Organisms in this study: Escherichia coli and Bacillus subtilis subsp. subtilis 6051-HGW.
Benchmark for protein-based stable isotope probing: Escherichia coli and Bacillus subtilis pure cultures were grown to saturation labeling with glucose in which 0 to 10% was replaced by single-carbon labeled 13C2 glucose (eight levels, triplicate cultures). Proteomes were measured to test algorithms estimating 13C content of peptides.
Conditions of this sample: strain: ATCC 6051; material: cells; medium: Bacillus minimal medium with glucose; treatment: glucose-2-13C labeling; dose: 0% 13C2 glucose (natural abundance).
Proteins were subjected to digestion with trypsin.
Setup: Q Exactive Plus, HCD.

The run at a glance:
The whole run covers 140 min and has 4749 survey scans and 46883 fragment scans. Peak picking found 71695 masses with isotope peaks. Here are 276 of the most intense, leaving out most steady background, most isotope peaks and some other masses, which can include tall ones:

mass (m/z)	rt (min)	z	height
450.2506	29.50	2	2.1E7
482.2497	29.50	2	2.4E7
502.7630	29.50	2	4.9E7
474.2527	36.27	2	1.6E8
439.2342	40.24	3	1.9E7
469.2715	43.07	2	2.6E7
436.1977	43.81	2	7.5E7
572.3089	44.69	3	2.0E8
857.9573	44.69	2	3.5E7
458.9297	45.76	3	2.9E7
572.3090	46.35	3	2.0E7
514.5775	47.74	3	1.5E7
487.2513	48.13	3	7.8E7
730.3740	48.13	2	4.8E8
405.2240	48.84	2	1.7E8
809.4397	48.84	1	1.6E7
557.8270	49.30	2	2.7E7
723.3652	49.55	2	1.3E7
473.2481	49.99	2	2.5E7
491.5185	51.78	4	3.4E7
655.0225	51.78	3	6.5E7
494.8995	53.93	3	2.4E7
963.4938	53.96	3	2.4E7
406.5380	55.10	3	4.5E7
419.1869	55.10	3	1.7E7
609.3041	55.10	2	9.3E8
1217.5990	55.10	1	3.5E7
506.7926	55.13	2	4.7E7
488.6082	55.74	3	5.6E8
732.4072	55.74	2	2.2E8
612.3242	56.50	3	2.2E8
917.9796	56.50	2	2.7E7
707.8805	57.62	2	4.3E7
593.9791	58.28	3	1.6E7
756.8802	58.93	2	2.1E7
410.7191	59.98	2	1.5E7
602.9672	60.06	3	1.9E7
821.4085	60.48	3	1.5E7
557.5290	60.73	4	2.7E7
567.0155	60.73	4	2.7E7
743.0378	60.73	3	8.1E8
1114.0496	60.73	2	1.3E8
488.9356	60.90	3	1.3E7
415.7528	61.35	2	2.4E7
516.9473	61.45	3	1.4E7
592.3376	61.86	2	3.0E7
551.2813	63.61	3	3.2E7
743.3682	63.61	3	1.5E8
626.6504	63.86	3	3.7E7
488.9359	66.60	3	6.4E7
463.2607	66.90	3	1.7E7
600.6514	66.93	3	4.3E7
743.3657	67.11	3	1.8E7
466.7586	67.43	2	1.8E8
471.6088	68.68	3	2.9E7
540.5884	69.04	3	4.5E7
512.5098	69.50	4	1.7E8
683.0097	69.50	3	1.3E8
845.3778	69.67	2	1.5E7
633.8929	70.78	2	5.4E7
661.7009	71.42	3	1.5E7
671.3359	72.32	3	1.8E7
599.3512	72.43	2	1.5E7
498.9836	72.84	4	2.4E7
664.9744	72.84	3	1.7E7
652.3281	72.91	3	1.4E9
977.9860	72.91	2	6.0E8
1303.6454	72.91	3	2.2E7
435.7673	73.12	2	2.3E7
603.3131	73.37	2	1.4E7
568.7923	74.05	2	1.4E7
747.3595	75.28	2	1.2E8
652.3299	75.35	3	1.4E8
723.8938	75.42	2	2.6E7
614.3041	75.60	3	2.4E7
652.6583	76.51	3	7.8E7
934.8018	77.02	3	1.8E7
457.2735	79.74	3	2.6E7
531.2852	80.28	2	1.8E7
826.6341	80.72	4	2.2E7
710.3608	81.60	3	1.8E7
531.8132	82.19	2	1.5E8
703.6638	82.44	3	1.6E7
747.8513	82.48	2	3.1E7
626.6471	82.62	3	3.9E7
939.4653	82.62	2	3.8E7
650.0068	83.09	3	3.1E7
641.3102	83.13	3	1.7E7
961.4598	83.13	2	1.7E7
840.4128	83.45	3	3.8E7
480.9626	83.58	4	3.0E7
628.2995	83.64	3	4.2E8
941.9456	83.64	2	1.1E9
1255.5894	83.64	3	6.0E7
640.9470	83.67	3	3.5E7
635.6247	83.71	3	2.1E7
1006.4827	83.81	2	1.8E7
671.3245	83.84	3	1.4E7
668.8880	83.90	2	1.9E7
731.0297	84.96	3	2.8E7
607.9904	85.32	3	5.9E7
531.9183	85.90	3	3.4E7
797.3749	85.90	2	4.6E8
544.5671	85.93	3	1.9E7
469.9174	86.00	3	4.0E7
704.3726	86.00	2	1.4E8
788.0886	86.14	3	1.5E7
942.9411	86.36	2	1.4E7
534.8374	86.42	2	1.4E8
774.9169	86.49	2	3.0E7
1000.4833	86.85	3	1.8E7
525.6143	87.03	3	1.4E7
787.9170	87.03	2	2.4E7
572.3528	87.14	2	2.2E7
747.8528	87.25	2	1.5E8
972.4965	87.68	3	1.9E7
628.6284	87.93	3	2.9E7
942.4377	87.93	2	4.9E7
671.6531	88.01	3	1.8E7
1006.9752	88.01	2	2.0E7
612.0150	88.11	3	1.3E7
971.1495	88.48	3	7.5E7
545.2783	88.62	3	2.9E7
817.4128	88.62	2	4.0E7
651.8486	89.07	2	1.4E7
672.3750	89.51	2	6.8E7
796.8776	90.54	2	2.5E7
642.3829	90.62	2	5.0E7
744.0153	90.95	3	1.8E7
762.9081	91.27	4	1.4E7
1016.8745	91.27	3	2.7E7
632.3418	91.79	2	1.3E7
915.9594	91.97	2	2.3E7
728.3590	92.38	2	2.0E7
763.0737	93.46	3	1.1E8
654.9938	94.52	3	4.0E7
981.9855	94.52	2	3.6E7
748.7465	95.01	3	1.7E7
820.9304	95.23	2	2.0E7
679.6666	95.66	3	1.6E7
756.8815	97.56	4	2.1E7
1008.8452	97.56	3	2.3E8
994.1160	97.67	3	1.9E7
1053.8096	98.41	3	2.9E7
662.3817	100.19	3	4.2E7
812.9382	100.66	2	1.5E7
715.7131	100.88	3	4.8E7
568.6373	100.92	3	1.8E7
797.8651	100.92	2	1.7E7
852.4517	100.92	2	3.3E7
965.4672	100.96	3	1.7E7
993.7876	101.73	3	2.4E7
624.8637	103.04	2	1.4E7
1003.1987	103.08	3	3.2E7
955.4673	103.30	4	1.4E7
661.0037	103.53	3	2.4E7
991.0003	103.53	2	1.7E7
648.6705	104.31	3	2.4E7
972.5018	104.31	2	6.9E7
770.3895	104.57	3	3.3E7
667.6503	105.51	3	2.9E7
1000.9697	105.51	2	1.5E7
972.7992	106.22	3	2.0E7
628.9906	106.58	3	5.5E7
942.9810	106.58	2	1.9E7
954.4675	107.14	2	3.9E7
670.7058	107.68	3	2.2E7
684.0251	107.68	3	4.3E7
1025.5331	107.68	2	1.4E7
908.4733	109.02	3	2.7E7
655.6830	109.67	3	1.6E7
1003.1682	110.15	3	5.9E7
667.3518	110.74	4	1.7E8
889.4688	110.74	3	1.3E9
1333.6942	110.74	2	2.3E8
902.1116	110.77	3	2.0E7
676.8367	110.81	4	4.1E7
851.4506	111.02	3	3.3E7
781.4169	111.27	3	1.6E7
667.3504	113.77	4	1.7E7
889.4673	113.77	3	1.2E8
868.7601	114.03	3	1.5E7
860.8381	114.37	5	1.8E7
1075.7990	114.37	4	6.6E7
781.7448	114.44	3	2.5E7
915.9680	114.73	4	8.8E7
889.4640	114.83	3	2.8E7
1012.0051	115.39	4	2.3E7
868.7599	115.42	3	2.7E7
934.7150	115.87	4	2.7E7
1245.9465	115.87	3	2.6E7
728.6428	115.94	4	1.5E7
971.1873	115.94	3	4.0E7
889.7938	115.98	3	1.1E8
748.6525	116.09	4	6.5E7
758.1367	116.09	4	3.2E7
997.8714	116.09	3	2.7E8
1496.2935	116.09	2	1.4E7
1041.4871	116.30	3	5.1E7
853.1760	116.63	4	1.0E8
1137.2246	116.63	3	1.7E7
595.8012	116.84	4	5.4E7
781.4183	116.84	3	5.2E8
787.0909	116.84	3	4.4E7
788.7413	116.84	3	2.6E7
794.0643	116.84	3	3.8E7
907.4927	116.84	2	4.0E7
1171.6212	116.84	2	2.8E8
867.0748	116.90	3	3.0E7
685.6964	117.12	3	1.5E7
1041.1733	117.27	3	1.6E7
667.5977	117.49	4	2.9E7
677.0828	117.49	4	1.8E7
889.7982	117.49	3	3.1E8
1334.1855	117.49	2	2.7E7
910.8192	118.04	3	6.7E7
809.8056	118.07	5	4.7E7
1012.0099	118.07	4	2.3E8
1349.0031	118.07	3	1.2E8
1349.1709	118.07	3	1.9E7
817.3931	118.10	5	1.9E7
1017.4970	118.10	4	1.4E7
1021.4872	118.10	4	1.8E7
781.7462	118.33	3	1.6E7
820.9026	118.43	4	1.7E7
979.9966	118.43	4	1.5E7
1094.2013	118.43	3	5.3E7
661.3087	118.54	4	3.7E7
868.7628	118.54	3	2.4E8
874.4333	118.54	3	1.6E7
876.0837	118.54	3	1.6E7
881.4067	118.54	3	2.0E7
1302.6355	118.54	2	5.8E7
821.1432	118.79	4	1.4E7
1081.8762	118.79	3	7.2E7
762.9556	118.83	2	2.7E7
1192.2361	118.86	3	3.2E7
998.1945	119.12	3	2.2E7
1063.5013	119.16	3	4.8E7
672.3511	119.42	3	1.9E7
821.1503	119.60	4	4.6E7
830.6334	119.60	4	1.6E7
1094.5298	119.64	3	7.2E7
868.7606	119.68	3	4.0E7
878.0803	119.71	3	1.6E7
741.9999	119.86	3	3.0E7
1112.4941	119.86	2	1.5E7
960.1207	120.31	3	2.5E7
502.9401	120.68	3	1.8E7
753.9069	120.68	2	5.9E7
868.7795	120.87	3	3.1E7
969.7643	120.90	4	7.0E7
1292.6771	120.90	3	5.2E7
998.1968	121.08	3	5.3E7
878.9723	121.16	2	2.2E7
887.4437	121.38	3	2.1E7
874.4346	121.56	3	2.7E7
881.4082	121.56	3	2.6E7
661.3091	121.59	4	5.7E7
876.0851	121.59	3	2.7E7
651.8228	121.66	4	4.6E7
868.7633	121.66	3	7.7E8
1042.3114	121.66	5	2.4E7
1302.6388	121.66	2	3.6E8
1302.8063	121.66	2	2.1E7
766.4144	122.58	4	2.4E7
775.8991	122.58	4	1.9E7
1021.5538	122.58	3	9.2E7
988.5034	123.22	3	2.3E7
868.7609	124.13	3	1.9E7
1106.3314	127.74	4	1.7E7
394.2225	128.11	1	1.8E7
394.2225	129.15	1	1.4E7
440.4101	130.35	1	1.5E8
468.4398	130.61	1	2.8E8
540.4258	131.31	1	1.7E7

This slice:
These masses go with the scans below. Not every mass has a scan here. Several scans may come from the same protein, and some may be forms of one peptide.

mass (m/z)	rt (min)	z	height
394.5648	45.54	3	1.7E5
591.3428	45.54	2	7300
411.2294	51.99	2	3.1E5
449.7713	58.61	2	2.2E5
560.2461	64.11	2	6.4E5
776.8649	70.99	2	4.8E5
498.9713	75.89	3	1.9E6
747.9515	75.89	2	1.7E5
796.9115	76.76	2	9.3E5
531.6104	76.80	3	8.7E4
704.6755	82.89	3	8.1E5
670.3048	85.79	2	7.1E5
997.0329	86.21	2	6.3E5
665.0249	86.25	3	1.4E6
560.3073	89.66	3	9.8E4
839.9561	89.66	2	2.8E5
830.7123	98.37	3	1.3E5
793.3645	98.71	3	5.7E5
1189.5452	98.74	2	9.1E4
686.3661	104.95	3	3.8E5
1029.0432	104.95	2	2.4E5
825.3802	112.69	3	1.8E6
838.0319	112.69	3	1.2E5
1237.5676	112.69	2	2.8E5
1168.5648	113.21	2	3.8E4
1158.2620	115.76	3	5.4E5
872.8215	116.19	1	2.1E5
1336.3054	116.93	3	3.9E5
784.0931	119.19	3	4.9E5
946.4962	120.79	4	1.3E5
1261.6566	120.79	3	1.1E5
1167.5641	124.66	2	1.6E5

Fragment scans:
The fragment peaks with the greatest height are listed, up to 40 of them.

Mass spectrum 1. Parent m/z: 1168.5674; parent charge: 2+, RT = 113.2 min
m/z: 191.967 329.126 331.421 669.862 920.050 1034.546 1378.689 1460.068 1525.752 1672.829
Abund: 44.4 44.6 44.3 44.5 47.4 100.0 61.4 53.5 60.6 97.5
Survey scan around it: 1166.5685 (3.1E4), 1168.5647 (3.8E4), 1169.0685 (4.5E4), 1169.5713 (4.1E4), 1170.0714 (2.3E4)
Ions assigned: 1034.546 is y_9, 1378.689 is y_12, 1525.752 is y_13, 1672.829 is y_14, 329.126 is b_4-H2O
Rank 1: AGSMIGFFFTNEPVINYETAK
ID confidence: weak
Protein: Glutamate-1-semialdehyde 2,1-aminomutase (hemL, P30949), if the peptide is right

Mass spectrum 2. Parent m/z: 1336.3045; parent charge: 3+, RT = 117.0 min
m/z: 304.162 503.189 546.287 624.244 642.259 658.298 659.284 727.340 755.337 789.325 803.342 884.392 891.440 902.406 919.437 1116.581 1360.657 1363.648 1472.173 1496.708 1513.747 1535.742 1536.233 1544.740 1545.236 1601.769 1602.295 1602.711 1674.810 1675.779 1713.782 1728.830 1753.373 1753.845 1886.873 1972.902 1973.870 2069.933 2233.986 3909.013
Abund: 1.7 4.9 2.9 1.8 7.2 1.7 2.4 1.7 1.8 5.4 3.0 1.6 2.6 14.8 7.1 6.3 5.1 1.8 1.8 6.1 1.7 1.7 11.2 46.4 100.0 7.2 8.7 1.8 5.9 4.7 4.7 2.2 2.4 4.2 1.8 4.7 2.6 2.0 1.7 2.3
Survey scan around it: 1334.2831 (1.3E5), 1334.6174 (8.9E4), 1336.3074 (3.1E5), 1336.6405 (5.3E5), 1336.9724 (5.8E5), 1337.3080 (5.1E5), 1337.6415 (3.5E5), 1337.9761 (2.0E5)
Ions assigned: 546.287 is y_5, 1116.581 is y_10, 1360.657 is y_12, 1713.782 is y_15, 1972.902 is y_18, 1544.740 is y_28++, 1674.810 is y_30++, 503.189 is b_5, 659.284 is b_7, 919.437 is b_9, 884.392 is y_16-NH3++, 1535.742 is y_28-H2O++, 1536.233 is y_28-NH3++, 642.259 is b_7-NH3, 789.325 is b_8-NH3, 902.406 is b_9-NH3, 891.440 is a_9, 304.162 is int. GVF, 1545.236 is y_28++ isotope
Rank 1: GMANEGVFLPPSQFEGLFLSTAHTDEDIENTIQAAEK
ID confidence: weak
Protein: Glutamate-1-semialdehyde 2,1-aminomutase (hemL, P30949), if the peptide is right

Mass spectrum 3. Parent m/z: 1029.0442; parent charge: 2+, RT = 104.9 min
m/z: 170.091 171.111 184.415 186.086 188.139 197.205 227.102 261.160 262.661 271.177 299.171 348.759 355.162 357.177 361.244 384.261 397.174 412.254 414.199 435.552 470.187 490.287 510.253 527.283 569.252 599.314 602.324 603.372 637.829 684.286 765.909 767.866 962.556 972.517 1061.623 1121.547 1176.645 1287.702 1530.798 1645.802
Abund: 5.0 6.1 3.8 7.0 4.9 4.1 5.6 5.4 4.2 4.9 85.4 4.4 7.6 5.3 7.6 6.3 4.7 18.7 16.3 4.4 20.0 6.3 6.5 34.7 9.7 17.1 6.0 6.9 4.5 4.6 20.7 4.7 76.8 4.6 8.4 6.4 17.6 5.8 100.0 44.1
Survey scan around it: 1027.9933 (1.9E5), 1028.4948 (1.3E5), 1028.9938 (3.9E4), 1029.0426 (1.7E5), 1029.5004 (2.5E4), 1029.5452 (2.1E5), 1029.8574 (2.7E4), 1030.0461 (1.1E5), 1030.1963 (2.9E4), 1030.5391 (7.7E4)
Ions assigned: 361.244 is y_3, 490.287 is y_4, 603.372 is y_5, 962.556 is y_8, 1061.623 is y_9, 1176.645 is y_10, 1530.798 is y_13, 765.909 is y_13++, 972.517 is y_17++, 171.111 is b_2, 299.171 is b_3, 412.254 is b_4, 527.283 is b_5, 1287.702 is y_11-NH3, 510.253 is b_5-NH3, 271.177 is a_3, 384.261 is a_4, 186.086 is int. GQ, 227.102 is int. PE, 355.162 is int. PEQ, 357.177 is int. QID, 414.199 is int. GQID, 470.187 is int. DPEQ, 569.252 is int. PEQDV
Rank 1: LGQIDPEQDVPYVLETIK
ID confidence: very strong
Protein: Uroporphyrinogen decarboxylase (hemE, P32395)

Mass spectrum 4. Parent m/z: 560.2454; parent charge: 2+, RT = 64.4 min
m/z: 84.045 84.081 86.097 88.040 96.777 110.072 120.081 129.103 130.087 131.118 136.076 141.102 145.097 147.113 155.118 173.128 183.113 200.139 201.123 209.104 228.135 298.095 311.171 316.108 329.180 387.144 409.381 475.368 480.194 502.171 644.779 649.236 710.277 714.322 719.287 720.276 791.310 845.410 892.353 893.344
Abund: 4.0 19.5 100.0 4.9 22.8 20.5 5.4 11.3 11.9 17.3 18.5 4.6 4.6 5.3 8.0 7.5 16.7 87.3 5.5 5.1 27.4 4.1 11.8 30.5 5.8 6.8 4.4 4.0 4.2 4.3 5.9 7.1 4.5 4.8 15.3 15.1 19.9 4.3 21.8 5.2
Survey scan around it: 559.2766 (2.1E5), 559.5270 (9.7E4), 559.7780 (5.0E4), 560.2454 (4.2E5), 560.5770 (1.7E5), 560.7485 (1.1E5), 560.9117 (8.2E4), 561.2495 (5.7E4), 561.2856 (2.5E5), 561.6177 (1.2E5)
Ions assigned: 316.108 is y_2, 387.144 is y_3, 502.171 is y_4, 649.236 is y_5, 720.276 is y_6, 791.310 is y_7, 892.353 is y_8, 228.135 is b_2, 329.180 is b_3, 298.095 is y_2-H2O, 311.171 is b_3-H2O, 200.139 is a_2, 209.104 is int. AH, 86.097 is immonium L/I, 88.040 is immonium D, 110.072 is immonium H, 120.081 is immonium F
Rank 1: NLTAAFDAHC[+57.0215]
ID confidence: very strong
Protein: Bacilliredoxin BrxA (brxA, P54170)

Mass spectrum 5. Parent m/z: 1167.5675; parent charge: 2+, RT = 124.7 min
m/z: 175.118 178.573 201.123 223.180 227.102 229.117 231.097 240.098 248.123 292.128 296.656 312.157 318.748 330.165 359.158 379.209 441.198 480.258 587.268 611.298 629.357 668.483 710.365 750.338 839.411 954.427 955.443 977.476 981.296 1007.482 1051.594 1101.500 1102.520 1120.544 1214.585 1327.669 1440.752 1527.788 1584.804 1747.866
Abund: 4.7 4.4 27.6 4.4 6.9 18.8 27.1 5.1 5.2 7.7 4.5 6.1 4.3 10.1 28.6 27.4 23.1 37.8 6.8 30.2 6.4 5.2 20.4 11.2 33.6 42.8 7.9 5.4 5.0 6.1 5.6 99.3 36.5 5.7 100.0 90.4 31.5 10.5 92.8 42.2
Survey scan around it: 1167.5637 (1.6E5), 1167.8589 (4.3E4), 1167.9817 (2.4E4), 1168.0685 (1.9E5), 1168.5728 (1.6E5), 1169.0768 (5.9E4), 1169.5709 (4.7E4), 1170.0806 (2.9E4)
Ions assigned: 175.118 is y_1, 379.209 is y_3, 480.258 is y_4, 611.298 is y_5, 710.365 is y_6, 839.411 is y_7, 954.427 is y_8, 1101.500 is y_9, 1214.585 is y_10, 1327.669 is y_11, 1440.752 is y_12, 1527.788 is y_13, 1584.804 is y_14, 1747.866 is y_15, 229.117 is b_2, 330.165 is b_3, 587.268 is b_5, 750.338 is b_6, 1120.544 is b_10, 312.157 is b_3-H2O, 441.198 is b_4-H2O, 201.123 is a_2, 231.097 is int. TE, 292.128 is int. QY, 359.158 is int. TEQ
Rank 1: DITEQYGSLLIFDEVMTGFR
ID confidence: very strong
Protein: Glutamate-1-semialdehyde 2,1-aminomutase (hemL, P30949)

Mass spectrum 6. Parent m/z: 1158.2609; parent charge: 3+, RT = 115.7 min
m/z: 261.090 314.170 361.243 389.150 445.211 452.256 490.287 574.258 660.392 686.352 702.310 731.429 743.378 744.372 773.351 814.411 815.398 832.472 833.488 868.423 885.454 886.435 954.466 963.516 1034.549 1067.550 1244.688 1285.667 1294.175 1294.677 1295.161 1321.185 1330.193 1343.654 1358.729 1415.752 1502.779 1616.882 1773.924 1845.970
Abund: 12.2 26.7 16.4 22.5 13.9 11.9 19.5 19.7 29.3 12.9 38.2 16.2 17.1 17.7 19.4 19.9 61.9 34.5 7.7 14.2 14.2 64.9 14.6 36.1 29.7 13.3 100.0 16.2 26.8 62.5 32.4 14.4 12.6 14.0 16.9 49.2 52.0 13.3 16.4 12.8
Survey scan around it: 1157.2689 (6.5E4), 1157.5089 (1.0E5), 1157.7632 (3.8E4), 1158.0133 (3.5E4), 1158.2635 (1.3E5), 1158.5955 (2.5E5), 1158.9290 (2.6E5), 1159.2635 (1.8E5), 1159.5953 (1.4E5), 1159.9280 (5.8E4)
Ions assigned: 361.243 is y_3, 490.287 is y_4, 660.392 is y_6, 731.429 is y_7, 832.472 is y_8, 963.516 is y_9, 1034.549 is y_10, 1244.688 is y_12, 1358.729 is y_13, 1415.752 is y_14, 1502.779 is y_15, 1773.924 is y_18, 1294.175 is y_26++, 314.170 is b_3, 445.211 is b_4, 574.258 is b_5, 702.310 is b_6, 815.398 is b_7, 886.435 is b_8, 743.378 is y_15-NH3++, 1285.667 is y_26-NH3++, 1321.185 is y_27-NH3++, 868.423 is b_8-H2O, 261.090 is int. ME, 389.150 is int. MEQ, 1294.677 is y_26++ isotope
Rank 1: AEIMEQIAPSGPIYQAGTLSGNPLAMTAGLETLK
ID confidence: very strong
Protein: Glutamate-1-semialdehyde 2,1-aminomutase (hemL, P30949)

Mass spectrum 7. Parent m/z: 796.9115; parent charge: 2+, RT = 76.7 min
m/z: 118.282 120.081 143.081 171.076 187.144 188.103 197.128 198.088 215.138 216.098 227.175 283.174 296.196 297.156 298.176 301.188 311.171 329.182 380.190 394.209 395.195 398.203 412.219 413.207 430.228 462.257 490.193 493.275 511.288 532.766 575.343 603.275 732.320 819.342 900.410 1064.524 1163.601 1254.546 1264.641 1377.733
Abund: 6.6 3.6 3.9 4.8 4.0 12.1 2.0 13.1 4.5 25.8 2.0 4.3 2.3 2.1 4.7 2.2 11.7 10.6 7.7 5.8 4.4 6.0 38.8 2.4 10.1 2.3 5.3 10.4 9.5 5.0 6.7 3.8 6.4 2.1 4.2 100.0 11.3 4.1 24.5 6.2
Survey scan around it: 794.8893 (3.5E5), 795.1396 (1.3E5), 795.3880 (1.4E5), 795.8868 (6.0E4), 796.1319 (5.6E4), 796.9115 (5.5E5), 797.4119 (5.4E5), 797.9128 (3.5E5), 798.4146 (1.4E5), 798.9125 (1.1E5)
Ions assigned: 462.257 is y_4, 575.343 is y_5, 1064.524 is y_9, 532.766 is y_9++, 1163.601 is y_10, 1264.641 is y_11, 1377.733 is y_12, 216.098 is b_2, 329.182 is b_3, 430.228 is b_4, 198.088 is b_2-H2O, 311.171 is b_3-H2O, 412.219 is b_4-H2O, 413.207 is b_4-NH3, 511.288 is b_5-H2O, 188.103 is a_2, 301.188 is a_3, 187.144 is int. TI-CO, 197.128 is int. VP, 215.138 is int. TI, 298.176 is int. TVP, 490.193 is int. PYND, 603.275 is int. PYNDL, 732.320 is int. PYNDLE
Rank 1: NTITVPYNDLESVK
ID confidence: strong
Protein: Glutamate-1-semialdehyde 2,1-aminomutase (hemL, P30949)

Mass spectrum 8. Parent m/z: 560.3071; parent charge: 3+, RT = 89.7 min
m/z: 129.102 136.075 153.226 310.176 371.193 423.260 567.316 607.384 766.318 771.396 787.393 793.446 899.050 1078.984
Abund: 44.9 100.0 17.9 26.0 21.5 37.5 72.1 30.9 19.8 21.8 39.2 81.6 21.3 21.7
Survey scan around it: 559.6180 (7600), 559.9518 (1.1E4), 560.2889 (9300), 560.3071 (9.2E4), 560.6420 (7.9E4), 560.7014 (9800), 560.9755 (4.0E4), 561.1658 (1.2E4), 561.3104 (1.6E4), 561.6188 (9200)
Ions assigned: 310.176 is y_2, 423.260 is y_3, 607.384 is y_5, 793.446 is y_7, 567.316 is b_5, 787.393 is b_7, 129.102 is y_1-H2O, 371.193 is int. DAAI, 136.075 is immonium Y
Rank 1: LPVEQYGVDAAILYK
ID confidence: strong
Protein: Uroporphyrinogen decarboxylase (hemE, P32395)

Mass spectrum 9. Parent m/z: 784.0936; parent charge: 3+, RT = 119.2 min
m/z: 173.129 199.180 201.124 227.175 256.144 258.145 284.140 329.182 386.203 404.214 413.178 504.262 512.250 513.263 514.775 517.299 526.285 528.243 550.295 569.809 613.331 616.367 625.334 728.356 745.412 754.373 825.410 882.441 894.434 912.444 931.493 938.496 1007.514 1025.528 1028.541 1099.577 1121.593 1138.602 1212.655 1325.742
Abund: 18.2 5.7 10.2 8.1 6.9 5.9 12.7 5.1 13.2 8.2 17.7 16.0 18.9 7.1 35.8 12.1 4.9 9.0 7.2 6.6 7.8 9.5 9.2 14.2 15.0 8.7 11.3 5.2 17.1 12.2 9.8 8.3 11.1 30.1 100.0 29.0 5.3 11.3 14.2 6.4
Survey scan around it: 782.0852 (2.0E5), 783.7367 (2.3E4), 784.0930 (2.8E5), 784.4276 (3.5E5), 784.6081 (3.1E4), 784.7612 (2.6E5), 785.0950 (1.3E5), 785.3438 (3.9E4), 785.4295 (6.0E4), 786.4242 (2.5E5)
Ions assigned: 404.214 is y_3, 517.299 is y_4, 616.367 is y_5, 745.412 is y_6, 931.493 is y_7, 1028.541 is y_8, 514.775 is y_8++, 1099.577 is y_9, 550.295 is y_9++, 1212.655 is y_10, 1325.742 is y_11, 201.124 is b_2, 329.182 is b_3, 386.203 is b_4, 613.331 is b_6, 728.356 is b_7, 825.410 is b_8, 912.444 is b_9, 1025.528 is b_10, 1138.602 is b_11, 258.145 is y_2-NH3, 894.434 is b_9-H2O, 1007.514 is b_10-H2O, 1121.593 is b_11-NH3, 173.129 is a_2, 199.180 is int. IL-CO, 227.175 is int. IL, 256.144 is int. PW-CO, 284.140 is int. PW, 512.250 is int. PWEV, 625.334 is int. PWEVI, 754.373 is int. PWEVIE
Rank 1: TVQGNLDPSILLAPWEVIEQK
ID confidence: very strong
Protein: Uroporphyrinogen decarboxylase (hemE, P32395)

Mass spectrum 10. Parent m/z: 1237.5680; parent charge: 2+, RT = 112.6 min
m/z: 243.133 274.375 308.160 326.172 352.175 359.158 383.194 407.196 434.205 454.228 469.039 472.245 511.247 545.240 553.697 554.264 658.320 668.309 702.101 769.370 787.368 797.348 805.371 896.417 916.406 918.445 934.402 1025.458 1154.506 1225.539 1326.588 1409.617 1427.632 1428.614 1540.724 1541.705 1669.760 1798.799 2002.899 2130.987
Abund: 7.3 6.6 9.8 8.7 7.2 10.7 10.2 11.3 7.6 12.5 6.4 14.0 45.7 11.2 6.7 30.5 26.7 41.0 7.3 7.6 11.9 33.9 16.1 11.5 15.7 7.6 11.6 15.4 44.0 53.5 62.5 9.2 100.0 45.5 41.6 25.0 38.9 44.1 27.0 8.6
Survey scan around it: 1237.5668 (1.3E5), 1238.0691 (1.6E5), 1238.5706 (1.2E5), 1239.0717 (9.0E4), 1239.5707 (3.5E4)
Ions assigned: 407.196 is y_3, 554.264 is y_4, 668.309 is y_5, 797.348 is y_6, 896.417 is y_7, 1025.458 is y_8, 1154.506 is y_9, 1225.539 is y_10, 1326.588 is y_11, 1427.632 is y_12, 1540.724 is y_13, 1669.760 is y_14, 1798.799 is y_15, 2002.899 is y_17, 243.133 is b_2, 472.245 is b_5, 805.371 is b_8, 934.402 is b_9, 1409.617 is y_12-H2O, 326.172 is b_3-H2O, 383.194 is b_4-H2O, 454.228 is b_5-H2O, 511.247 is b_6-H2O, 658.320 is b_7-H2O, 787.368 is b_8-H2O, 916.406 is b_9-H2O
Rank 1: ELTGAGFEELTTAEEVENFMEK
ID confidence: very strong
Protein: Bacilliredoxin BrxA (brxA, P54170)

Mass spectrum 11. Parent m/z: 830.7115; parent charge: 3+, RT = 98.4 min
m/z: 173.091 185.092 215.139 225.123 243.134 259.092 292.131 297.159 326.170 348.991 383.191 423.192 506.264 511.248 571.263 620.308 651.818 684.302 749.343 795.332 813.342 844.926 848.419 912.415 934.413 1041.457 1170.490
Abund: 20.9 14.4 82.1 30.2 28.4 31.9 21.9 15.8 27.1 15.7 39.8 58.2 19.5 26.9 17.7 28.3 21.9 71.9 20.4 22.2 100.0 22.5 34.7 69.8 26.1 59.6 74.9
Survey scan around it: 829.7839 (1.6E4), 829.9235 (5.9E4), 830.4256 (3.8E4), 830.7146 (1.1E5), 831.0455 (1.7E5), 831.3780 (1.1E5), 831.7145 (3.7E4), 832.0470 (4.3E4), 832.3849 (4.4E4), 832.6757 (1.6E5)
Relative to scan 10, this peptide measures about 15.99 Da heavier. The peaks in common include scan 10's b_2 and b_9. Moved by the same mass: that scan's y_3 to 423.192, y_5 to 684.302, y_6 to 813.342, y_7 to 912.415, y_8 to 1041.457.
Ions assigned: 423.192 is y_3, 684.302 is y_5, 813.342 is y_6, 912.415 is y_7, 1041.457 is y_8, 1170.490 is y_9, 243.134 is b_2, 934.413 is b_9, 506.264 is y_4-CH4SO, 620.308 is y_5-CH4SO, 749.343 is y_6-CH4SO, 795.332 is y_6-H2O, 848.419 is y_7-CH4SO, 225.123 is b_2-H2O, 326.170 is b_3-H2O, 383.191 is b_4-H2O, 511.248 is b_6-H2O, 215.139 is a_2, 173.091 is int. TA, 259.092 is int. EE
Rank 1: ELTGAGFEELTTAEEVENFM[+15.9949]EK
ID confidence: strong
Protein: Bacilliredoxin BrxA (brxA, P54170)

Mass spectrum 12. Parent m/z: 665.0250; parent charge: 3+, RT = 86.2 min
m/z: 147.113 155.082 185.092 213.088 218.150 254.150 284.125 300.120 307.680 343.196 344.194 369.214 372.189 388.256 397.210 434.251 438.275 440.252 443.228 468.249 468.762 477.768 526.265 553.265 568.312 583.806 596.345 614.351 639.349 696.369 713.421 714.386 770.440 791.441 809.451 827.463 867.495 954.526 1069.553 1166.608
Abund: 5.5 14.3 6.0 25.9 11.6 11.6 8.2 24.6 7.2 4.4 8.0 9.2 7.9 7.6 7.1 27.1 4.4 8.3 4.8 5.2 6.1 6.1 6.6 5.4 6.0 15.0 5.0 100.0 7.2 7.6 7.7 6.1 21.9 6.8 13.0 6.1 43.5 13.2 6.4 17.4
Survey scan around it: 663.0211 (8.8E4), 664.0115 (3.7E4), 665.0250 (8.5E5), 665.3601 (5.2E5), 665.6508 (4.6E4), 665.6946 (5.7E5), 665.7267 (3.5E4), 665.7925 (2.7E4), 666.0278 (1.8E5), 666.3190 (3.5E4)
Ions assigned: 147.113 is y_1, 218.150 is y_2, 388.256 is y_4, 614.351 is y_6, 307.680 is y_6++, 713.421 is y_7, 770.440 is y_8, 867.495 is y_9, 434.251 is y_9++, 954.526 is y_10, 477.768 is y_10++, 1069.553 is y_11, 1166.608 is y_12, 583.806 is y_12++, 372.189 is b_5, 443.228 is b_6, 714.386 is b_9, 827.463 is b_10, 596.345 is y_6-H2O, 468.762 is y_10-H2O++, 526.265 is b_7-H2O, 639.349 is b_8-H2O, 696.369 is b_9-H2O, 809.451 is b_10-H2O, 344.194 is a_5, 155.082 is int. PG, 185.092 is int. SP, 213.088 is int. PD, 254.150 is int. PGV, 284.125 is int. PEG, 300.120 is int. PDS, 343.196 is int. ATLG, 397.210 is int. PEGI, 468.249 is int. PEGIA, 553.265 is int. PDSPGV
Rank 1: AGSGVATLGLPDSPGVPEGIAK
ID confidence: very strong
Protein: Glutamate-1-semialdehyde 2,1-aminomutase (hemL, P30949)

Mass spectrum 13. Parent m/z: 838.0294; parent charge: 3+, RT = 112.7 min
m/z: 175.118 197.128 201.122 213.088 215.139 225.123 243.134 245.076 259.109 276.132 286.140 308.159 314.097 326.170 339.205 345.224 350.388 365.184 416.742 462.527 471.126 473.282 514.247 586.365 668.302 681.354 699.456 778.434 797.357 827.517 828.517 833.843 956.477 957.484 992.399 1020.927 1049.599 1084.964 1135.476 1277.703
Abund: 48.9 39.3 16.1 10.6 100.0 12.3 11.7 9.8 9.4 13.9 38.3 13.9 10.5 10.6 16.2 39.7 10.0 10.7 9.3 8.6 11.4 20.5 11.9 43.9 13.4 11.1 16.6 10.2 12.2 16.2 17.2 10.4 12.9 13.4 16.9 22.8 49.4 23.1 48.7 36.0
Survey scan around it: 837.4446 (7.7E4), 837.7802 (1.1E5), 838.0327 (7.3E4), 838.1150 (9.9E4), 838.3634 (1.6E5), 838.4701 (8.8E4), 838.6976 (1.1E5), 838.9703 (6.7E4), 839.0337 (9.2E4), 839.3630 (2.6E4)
Ions assigned: 668.302 is y_5, 797.357 is y_6, 992.399 is y_16++, 1020.927 is y_17++, 1084.964 is y_19++, 1135.476 is y_20++, 243.134 is b_2, 225.123 is b_2-H2O, 326.170 is b_3-H2O, 215.139 is a_2, 276.132 is int. AGF
Rank 1: ELTGAGFEELTTAEEVENFMEK and a calcium ion in place of two protons (+37.947 Da), position not fixed by the fragments
ID confidence: weak
Protein: Bacilliredoxin BrxA (brxA, P54170), if the peptide is right

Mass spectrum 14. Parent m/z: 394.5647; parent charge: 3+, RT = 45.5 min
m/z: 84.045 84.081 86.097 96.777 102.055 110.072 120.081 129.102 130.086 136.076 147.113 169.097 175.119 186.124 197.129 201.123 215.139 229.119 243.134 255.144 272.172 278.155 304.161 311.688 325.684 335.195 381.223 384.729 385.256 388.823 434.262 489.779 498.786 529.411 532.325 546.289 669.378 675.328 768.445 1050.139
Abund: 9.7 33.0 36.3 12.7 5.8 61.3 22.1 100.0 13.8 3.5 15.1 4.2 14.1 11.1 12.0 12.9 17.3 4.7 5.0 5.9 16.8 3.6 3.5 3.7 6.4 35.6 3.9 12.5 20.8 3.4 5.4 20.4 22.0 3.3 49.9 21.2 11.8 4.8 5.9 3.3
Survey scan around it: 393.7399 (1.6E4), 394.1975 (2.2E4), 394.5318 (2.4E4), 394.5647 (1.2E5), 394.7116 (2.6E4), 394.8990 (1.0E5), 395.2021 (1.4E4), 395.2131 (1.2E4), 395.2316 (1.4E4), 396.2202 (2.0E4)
Ions assigned: 175.119 is y_1, 272.172 is y_2, 385.256 is y_3, 532.325 is y_4, 669.378 is y_5, 335.195 is y_5++, 768.445 is y_6, 384.729 is y_6++, 434.262 is y_7++, 498.786 is y_8++, 186.124 is b_2, 325.684 is b_6++, 255.144 is y_2-NH3, 489.779 is y_8-H2O++, 169.097 is b_2-NH3, 201.123 is int. EV-CO, 229.119 is int. EV, 84.045 is immonium E-H2O, 84.081 is immonium K-NH3, 86.097 is immonium L/I, 102.055 is immonium E, 110.072 is immonium H, 120.081 is immonium F
Rank 1: GKEVVHFIPR
ID confidence: very strong
Protein: Bacilliredoxin BrxA (brxA, P54170)

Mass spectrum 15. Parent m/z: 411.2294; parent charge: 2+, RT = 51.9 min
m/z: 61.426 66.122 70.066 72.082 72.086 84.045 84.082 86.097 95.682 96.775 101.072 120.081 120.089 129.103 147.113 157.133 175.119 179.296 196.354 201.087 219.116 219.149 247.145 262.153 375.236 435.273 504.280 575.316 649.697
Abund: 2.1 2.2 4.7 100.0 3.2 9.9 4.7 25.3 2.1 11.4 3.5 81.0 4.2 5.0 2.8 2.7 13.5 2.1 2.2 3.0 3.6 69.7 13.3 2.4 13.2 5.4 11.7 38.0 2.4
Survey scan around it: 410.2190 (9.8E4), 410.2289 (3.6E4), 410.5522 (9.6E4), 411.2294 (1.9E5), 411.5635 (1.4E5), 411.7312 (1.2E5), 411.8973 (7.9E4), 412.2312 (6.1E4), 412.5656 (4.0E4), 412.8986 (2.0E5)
Ions assigned: 175.119 is y_1, 262.153 is y_2, 375.236 is y_3, 504.280 is y_4, 575.316 is y_5, 247.145 is b_2, 219.149 is a_2, 201.087 is int. AE, 72.082 is immonium V, 84.045 is immonium E-H2O, 86.097 is immonium L/I, 120.081 is immonium F
Rank 1: VFAEISR
ID confidence: very strong
Protein: Glutamate-1-semialdehyde 2,1-aminomutase (hemL, P30949)

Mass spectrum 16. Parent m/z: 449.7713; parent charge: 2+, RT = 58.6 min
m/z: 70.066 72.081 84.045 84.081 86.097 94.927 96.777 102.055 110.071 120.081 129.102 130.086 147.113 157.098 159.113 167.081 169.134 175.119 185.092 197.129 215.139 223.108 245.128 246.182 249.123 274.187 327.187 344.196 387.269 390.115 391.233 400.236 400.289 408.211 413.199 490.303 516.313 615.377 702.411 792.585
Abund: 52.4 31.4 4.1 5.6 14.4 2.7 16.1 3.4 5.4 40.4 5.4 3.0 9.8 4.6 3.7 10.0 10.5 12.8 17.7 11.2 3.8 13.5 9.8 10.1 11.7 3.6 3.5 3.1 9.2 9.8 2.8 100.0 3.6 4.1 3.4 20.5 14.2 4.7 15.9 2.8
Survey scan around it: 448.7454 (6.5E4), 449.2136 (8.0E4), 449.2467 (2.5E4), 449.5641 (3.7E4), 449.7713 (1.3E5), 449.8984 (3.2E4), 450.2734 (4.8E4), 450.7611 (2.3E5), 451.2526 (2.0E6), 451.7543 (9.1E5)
Ions assigned: 175.119 is y_1, 274.187 is y_2, 387.269 is y_3, 516.313 is y_4, 615.377 is y_5, 702.411 is y_6, 400.236 is y_7++, 197.129 is b_2, 391.233 is y_7-H2O++, 169.134 is a_2, 157.098 is int. PS-CO, 167.081 is int. PS-H2O, 185.092 is int. PS, 413.199 is int. PSVE, 70.066 is immonium P, 72.081 is immonium V, 84.045 is immonium E-H2O, 86.097 is immonium L/I, 102.055 is immonium E
Rank 1: VPSVEIVR
ID confidence: very strong
Protein: Glutamate-1-semialdehyde 2,1-aminomutase (hemL, P30949)

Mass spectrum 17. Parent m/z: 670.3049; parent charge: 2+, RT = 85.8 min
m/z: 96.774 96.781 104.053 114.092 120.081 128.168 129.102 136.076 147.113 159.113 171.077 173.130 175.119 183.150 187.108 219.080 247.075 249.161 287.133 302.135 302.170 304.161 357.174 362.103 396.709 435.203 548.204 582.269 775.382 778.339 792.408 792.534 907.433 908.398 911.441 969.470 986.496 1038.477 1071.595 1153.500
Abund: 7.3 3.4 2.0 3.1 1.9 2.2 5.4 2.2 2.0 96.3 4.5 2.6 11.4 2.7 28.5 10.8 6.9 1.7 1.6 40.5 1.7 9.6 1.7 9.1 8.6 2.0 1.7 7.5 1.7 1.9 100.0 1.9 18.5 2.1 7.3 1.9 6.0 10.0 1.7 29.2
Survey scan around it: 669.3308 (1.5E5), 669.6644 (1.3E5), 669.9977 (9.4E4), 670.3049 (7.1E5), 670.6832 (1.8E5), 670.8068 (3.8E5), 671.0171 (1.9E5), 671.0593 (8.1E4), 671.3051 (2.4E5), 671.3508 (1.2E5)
Ions assigned: 175.119 is y_1, 304.161 is y_2, 435.203 is y_3, 582.269 is y_4, 792.408 is y_6, 396.709 is y_6++, 907.433 is y_7, 1038.477 is y_8, 1153.500 is y_9, 187.108 is b_2, 302.135 is b_3, 548.204 is b_5, 287.133 is y_2-NH3, 775.382 is y_6-NH3, 159.113 is a_2, 219.080 is int. DM-CO, 247.075 is int. DM, 362.103 is int. DMD, 104.053 is immonium M, 120.081 is immonium F
Rank 1: SVDMDPIFMER
ID confidence: very strong
Protein: Glutamate-1-semialdehyde 2,1-aminomutase (hemL, P30949)

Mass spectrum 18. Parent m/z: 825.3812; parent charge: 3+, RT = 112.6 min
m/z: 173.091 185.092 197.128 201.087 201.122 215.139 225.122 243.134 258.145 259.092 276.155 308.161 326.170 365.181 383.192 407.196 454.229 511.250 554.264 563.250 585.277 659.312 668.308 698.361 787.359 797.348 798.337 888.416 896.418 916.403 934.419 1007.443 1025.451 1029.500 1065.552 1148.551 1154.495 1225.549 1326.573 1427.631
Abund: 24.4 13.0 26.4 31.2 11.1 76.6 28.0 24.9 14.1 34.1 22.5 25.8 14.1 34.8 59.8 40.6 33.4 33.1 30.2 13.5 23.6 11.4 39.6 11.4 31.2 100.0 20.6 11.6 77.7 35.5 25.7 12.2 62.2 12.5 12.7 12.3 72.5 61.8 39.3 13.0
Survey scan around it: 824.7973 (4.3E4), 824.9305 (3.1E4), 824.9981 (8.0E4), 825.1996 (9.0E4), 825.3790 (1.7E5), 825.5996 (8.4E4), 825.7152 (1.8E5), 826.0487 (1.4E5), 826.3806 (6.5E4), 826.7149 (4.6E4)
The same neutral mass as scan 10, in a different charge state and at about the same time. The peaks in common include that scan's y_5, y_6, y_7, y_8, y_9, y_10, y_11 and y_12.
Ions assigned: 276.155 is y_2, 407.196 is y_3, 554.264 is y_4, 668.308 is y_5, 797.348 is y_6, 896.418 is y_7, 1025.451 is y_8, 1154.495 is y_9, 1225.549 is y_10, 1326.573 is y_11, 1427.631 is y_12, 243.134 is b_2, 934.419 is b_9, 1148.551 is b_11, 258.145 is y_2-H2O, 1007.443 is y_8-H2O, 225.122 is b_2-H2O, 326.170 is b_3-H2O, 383.192 is b_4-H2O, 454.229 is b_5-H2O, 511.250 is b_6-H2O, 787.359 is b_8-H2O, 916.403 is b_9-H2O, 1029.500 is b_10-H2O, 215.139 is a_2, 173.091 is int. TA, 201.087 is int. AE, 259.092 is int. EE
Rank 1: ELTGAGFEELTTAEEVENFMEK
ID confidence: very strong
Protein: Bacilliredoxin BrxA (brxA, P54170)

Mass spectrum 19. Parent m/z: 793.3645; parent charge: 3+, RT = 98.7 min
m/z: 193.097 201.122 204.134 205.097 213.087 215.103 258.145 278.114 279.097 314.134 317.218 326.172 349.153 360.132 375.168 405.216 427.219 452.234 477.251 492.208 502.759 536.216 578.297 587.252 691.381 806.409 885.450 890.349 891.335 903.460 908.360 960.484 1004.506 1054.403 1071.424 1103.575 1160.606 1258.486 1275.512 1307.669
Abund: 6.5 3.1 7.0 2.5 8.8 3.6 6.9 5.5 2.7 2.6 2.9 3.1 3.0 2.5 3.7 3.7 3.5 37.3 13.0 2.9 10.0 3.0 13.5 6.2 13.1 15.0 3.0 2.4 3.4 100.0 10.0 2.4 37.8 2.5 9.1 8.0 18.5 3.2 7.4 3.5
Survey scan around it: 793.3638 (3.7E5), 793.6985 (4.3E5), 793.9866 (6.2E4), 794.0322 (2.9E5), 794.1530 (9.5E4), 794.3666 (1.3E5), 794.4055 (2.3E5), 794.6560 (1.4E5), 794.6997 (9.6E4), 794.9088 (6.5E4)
Ions assigned: 204.134 is y_2, 317.218 is y_3, 477.251 is y_4, 578.297 is y_5, 691.381 is y_6, 806.409 is y_7, 903.460 is y_8, 452.234 is y_8++, 1004.506 is y_9, 502.759 is y_9++, 1103.575 is y_10, 1160.606 is y_11, 1307.669 is y_12, 215.103 is b_2, 492.208 is b_4, 908.360 is b_8, 1071.424 is b_9, 1275.512 is b_11, 885.450 is y_8-H2O, 890.349 is b_8-H2O, 891.335 is b_8-NH3, 1054.403 is b_9-NH3, 1258.486 is b_11-NH3, 201.122 is int. VT, 205.097 is int. FG, 213.087 is int. PD, 258.145 is int. GVT, 278.114 is int. YN, 279.097 is int. DY, 314.134 is int. TPD, 326.172 is int. PDL, 349.153 is int. QGY, 360.132 is int. C[+57.0215]AQ, 375.168 is int. LTC[+57.0215], 405.216 is int. FGVT, 427.219 is int. TPDL, 587.252 is int. PDLTC[+57.0215]
Rank 1: VDYNC[+57.0215]AQGYFGVTPDLTC[+57.0215]LGK
ID confidence: very strong
Protein: Glutamate-1-semialdehyde 2,1-aminomutase (hemL, P30949)

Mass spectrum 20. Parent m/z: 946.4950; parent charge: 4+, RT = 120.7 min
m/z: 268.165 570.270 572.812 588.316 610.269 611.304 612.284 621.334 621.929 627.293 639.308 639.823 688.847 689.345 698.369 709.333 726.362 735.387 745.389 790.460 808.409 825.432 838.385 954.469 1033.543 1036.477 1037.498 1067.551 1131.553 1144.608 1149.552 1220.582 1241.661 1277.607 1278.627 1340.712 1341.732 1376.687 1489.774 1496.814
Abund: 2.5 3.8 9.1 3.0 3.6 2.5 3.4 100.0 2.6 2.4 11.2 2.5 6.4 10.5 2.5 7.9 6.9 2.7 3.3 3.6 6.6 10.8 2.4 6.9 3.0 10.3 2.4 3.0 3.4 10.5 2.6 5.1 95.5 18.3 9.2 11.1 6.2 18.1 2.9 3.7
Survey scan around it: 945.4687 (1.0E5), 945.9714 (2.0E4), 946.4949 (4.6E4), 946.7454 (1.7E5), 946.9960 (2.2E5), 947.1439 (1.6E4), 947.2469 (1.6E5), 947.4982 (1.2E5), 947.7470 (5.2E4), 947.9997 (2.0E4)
Ions assigned: 790.460 is y_7, 1144.608 is y_10, 572.812 is y_10++, 1241.661 is y_11, 621.334 is y_11++, 1340.712 is y_12, 1496.814 is y_14, 1033.543 is y_20++, 588.316 is b_5, 735.387 is b_6, 1036.477 is b_9, 1149.552 is b_10, 1220.582 is b_11, 1277.607 is b_12, 1376.687 is b_13, 1489.774 is b_14, 1131.553 is b_10-H2O, 268.165 is int. PVA, 570.270 is int. PVAGNM
Rank 1: LAFQQFGEDIAGVIVEPVAGNMGVVPPQEGFLQGLR
ID confidence: strong
Protein: Glutamate-1-semialdehyde 2,1-aminomutase (hemL, P30949)

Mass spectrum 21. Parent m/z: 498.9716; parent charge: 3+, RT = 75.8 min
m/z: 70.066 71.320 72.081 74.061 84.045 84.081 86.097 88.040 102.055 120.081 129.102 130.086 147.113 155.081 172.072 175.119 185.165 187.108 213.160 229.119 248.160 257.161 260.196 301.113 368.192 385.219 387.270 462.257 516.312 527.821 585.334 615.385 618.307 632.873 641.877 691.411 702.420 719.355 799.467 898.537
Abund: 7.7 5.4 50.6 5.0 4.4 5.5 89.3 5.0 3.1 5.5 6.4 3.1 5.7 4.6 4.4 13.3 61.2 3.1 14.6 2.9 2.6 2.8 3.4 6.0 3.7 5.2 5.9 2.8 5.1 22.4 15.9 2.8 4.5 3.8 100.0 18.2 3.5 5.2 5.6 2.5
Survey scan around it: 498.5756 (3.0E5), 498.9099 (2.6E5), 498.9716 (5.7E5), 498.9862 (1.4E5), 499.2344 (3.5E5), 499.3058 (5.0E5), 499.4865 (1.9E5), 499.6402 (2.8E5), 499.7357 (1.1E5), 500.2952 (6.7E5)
Against scan 16, this peptide measures about 596.36 Da heavier. The peaks in common include that scan's y_1, y_3, y_4, y_5 and y_6.
Ions assigned: 175.119 is y_1, 387.270 is y_3, 516.312 is y_4, 615.385 is y_5, 702.420 is y_6, 799.467 is y_7, 898.537 is y_8, 527.821 is y_9++, 585.334 is y_10++, 641.877 is y_11++, 691.411 is y_12++, 213.160 is b_2, 257.161 is y_2-NH3, 632.873 is y_11-H2O++, 185.165 is a_2, 187.108 is int. SV, 229.119 is int. ID, 385.219 is int. IDR, 70.066 is immonium P, 72.081 is immonium V, 84.045 is immonium E-H2O, 86.097 is immonium L/I, 88.040 is immonium D, 102.055 is immonium E
Rank 1: LVIDRVPSVEIVR
ID confidence: very strong
Protein: Glutamate-1-semialdehyde 2,1-aminomutase (hemL, P30949)

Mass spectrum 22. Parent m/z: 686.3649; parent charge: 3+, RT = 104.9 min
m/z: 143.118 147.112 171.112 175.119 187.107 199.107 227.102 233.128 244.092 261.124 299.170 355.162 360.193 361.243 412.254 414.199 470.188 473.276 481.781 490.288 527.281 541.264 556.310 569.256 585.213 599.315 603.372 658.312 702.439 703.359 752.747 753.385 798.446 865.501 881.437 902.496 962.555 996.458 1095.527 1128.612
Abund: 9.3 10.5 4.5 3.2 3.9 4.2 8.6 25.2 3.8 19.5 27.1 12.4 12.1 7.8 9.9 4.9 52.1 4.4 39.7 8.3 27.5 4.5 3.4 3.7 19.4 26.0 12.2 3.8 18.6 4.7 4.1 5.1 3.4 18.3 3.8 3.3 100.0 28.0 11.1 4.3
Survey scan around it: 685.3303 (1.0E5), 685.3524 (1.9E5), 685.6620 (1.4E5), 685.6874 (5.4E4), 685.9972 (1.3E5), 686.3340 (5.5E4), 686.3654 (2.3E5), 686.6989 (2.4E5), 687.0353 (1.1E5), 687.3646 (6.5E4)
Same neutral mass as scan 3, in a different charge state and at about the same time. The peaks in common include scan 3's b_2, b_3, b_4, b_5, y_3, y_4, y_5 and y_8.
Ions assigned: 147.112 is y_1, 361.243 is y_3, 490.288 is y_4, 603.372 is y_5, 702.439 is y_6, 865.501 is y_7, 962.555 is y_8, 481.781 is y_8++, 171.112 is b_2, 299.170 is b_3, 412.254 is b_4, 527.281 is b_5, 753.385 is b_7, 881.437 is b_8, 996.458 is b_9, 1095.527 is b_10, 143.118 is a_2, 199.107 is int. PE-CO, 227.102 is int. PE, 233.128 is int. PY-CO, 244.092 is int. QD, 261.124 is int. PY, 355.162 is int. PEQ, 360.193 is int. VPY, 414.199 is int. GQID, 470.188 is int. DPEQ, 473.276 is int. PYVL, 569.256 is int. PEQDV
Rank 1: LGQIDPEQDVPYVLETIK
ID confidence: very strong
Protein: Uroporphyrinogen decarboxylase (hemE, P32395)

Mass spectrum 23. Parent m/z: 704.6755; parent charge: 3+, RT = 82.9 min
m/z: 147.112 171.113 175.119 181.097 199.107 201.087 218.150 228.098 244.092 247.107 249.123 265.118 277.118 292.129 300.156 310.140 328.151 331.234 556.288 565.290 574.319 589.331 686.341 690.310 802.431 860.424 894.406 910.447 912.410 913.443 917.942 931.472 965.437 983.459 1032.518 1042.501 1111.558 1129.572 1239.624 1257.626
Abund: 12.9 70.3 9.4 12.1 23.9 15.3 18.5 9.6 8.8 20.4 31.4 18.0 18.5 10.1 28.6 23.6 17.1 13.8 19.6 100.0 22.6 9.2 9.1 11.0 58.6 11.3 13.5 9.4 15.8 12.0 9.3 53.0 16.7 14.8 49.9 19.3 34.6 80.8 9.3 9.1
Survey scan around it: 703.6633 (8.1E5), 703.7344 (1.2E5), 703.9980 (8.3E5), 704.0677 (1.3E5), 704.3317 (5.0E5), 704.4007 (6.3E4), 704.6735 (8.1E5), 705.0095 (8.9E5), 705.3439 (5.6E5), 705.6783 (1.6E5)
Ions assigned: 147.112 is y_1, 218.150 is y_2, 331.234 is y_3, 574.319 is y_5, 802.431 is y_7, 931.472 is y_8, 1032.518 is y_9, 1129.572 is y_10, 565.290 is y_10++, 1257.626 is y_12, 171.113 is b_2, 300.156 is b_3, 912.410 is b_9, 686.341 is y_6-NH3, 1111.558 is y_10-H2O, 556.288 is y_10-H2O++, 1239.624 is y_12-H2O, 690.310 is b_7-H2O, 894.406 is b_9-H2O, 965.437 is b_10-H2O, 181.097 is int. PT-H2O, 199.107 is int. PT, 201.087 is int. AE, 244.092 is int. EN, 292.129 is int. SFG, 310.140 is int. PTE-H2O, 328.151 is int. PTE
Rank 1: VAEYGTSFGAPTEVENELAK
ID confidence: very strong
Protein: Glutamate-1-semialdehyde 2,1-aminomutase (hemL, P30949)

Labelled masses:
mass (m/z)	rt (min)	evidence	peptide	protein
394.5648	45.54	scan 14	GKEVVHFIPR	brxA
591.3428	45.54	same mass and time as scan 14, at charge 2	GKEVVHFIPR	brxA
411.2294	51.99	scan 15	VFAEISR	hemL
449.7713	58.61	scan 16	VPSVEIVR	hemL
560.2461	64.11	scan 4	NLTAAFDAHC[+57.0215]	brxA
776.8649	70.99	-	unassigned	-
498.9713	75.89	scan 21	LVIDRVPSVEIVR	hemL
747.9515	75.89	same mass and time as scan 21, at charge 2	LVIDRVPSVEIVR	hemL
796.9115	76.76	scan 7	NTITVPYNDLESVK	hemL
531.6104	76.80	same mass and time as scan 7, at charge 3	NTITVPYNDLESVK	hemL
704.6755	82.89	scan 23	VAEYGTSFGAPTEVENELAK	hemL
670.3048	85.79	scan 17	SVDMDPIFMER	hemL
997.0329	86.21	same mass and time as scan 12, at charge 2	AGSGVATLGLPDSPGVPEGIAK	hemL
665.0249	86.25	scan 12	AGSGVATLGLPDSPGVPEGIAK	hemL
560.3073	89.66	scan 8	LPVEQYGVDAAILYK	hemE
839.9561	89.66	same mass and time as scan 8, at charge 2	LPVEQYGVDAAILYK	hemE
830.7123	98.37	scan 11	ELTGAGFEELTTAEEVENFM[+15.9949]EK	brxA
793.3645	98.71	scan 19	VDYNC[+57.0215]AQGYFGVTPDLTC[+57.0215]LGK	hemL
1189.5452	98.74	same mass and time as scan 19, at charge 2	VDYNC[+57.0215]AQGYFGVTPDLTC[+57.0215]LGK	hemL
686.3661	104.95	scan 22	LGQIDPEQDVPYVLETIK	hemE
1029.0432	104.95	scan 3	LGQIDPEQDVPYVLETIK	hemE
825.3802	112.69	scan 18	ELTGAGFEELTTAEEVENFMEK	brxA
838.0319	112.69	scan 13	ELTGAGFEELTTAEEVENFMEK with a calcium ion in place of two protons (+37.947 Da); the site is not settled (only a guess)	brxA, if the peptide is right
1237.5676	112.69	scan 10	ELTGAGFEELTTAEEVENFMEK	brxA
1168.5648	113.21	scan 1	AGSMIGFFFTNEPVINYETAK (uncertain)	hemL, if the peptide is right
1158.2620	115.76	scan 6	AEIMEQIAPSGPIYQAGTLSGNPLAMTAGLETLK	hemL
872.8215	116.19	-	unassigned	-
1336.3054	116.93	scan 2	GMANEGVFLPPSQFEGLFLSTAHTDEDIENTIQAAEK (uncertain)	hemL, if the peptide is right
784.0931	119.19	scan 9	TVQGNLDPSILLAPWEVIEQK	hemE
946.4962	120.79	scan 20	LAFQQFGEDIAGVIVEPVAGNMGVVPPQEGFLQGLR	hemL
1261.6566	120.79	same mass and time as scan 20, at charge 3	LAFQQFGEDIAGVIVEPVAGNMGVVPPQEGFLQGLR	hemL
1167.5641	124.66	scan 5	DITEQYGSLLIFDEVMTGFR	hemL

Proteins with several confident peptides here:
- Scans 3, 8, 9 and 22: 3 peptides of Uroporphyrinogen decarboxylase (hemE, P32395). These scans cover residues 63-77, 113-130 and 282-302 of its 353 residues.
- Scans 4, 10, 11, 14 and 18: 3 peptides of Bacilliredoxin BrxA (brxA, P54170). These scans cover residues 19-40, 112-121 and 135-144 of its 144 residues. Scan 13 may belong here too.
- Scans 5, 6, 7, 12, 15, 16, 17, 19, 20, 21 and 23: 11 peptides of Glutamate-1-semialdehyde 2,1-aminomutase (hemL, P30949). These scans cover residues 31-41, 81-113, 156-268, 283-316 and 423-429 of its 430 residues. Scans 1 and 2 may belong here too.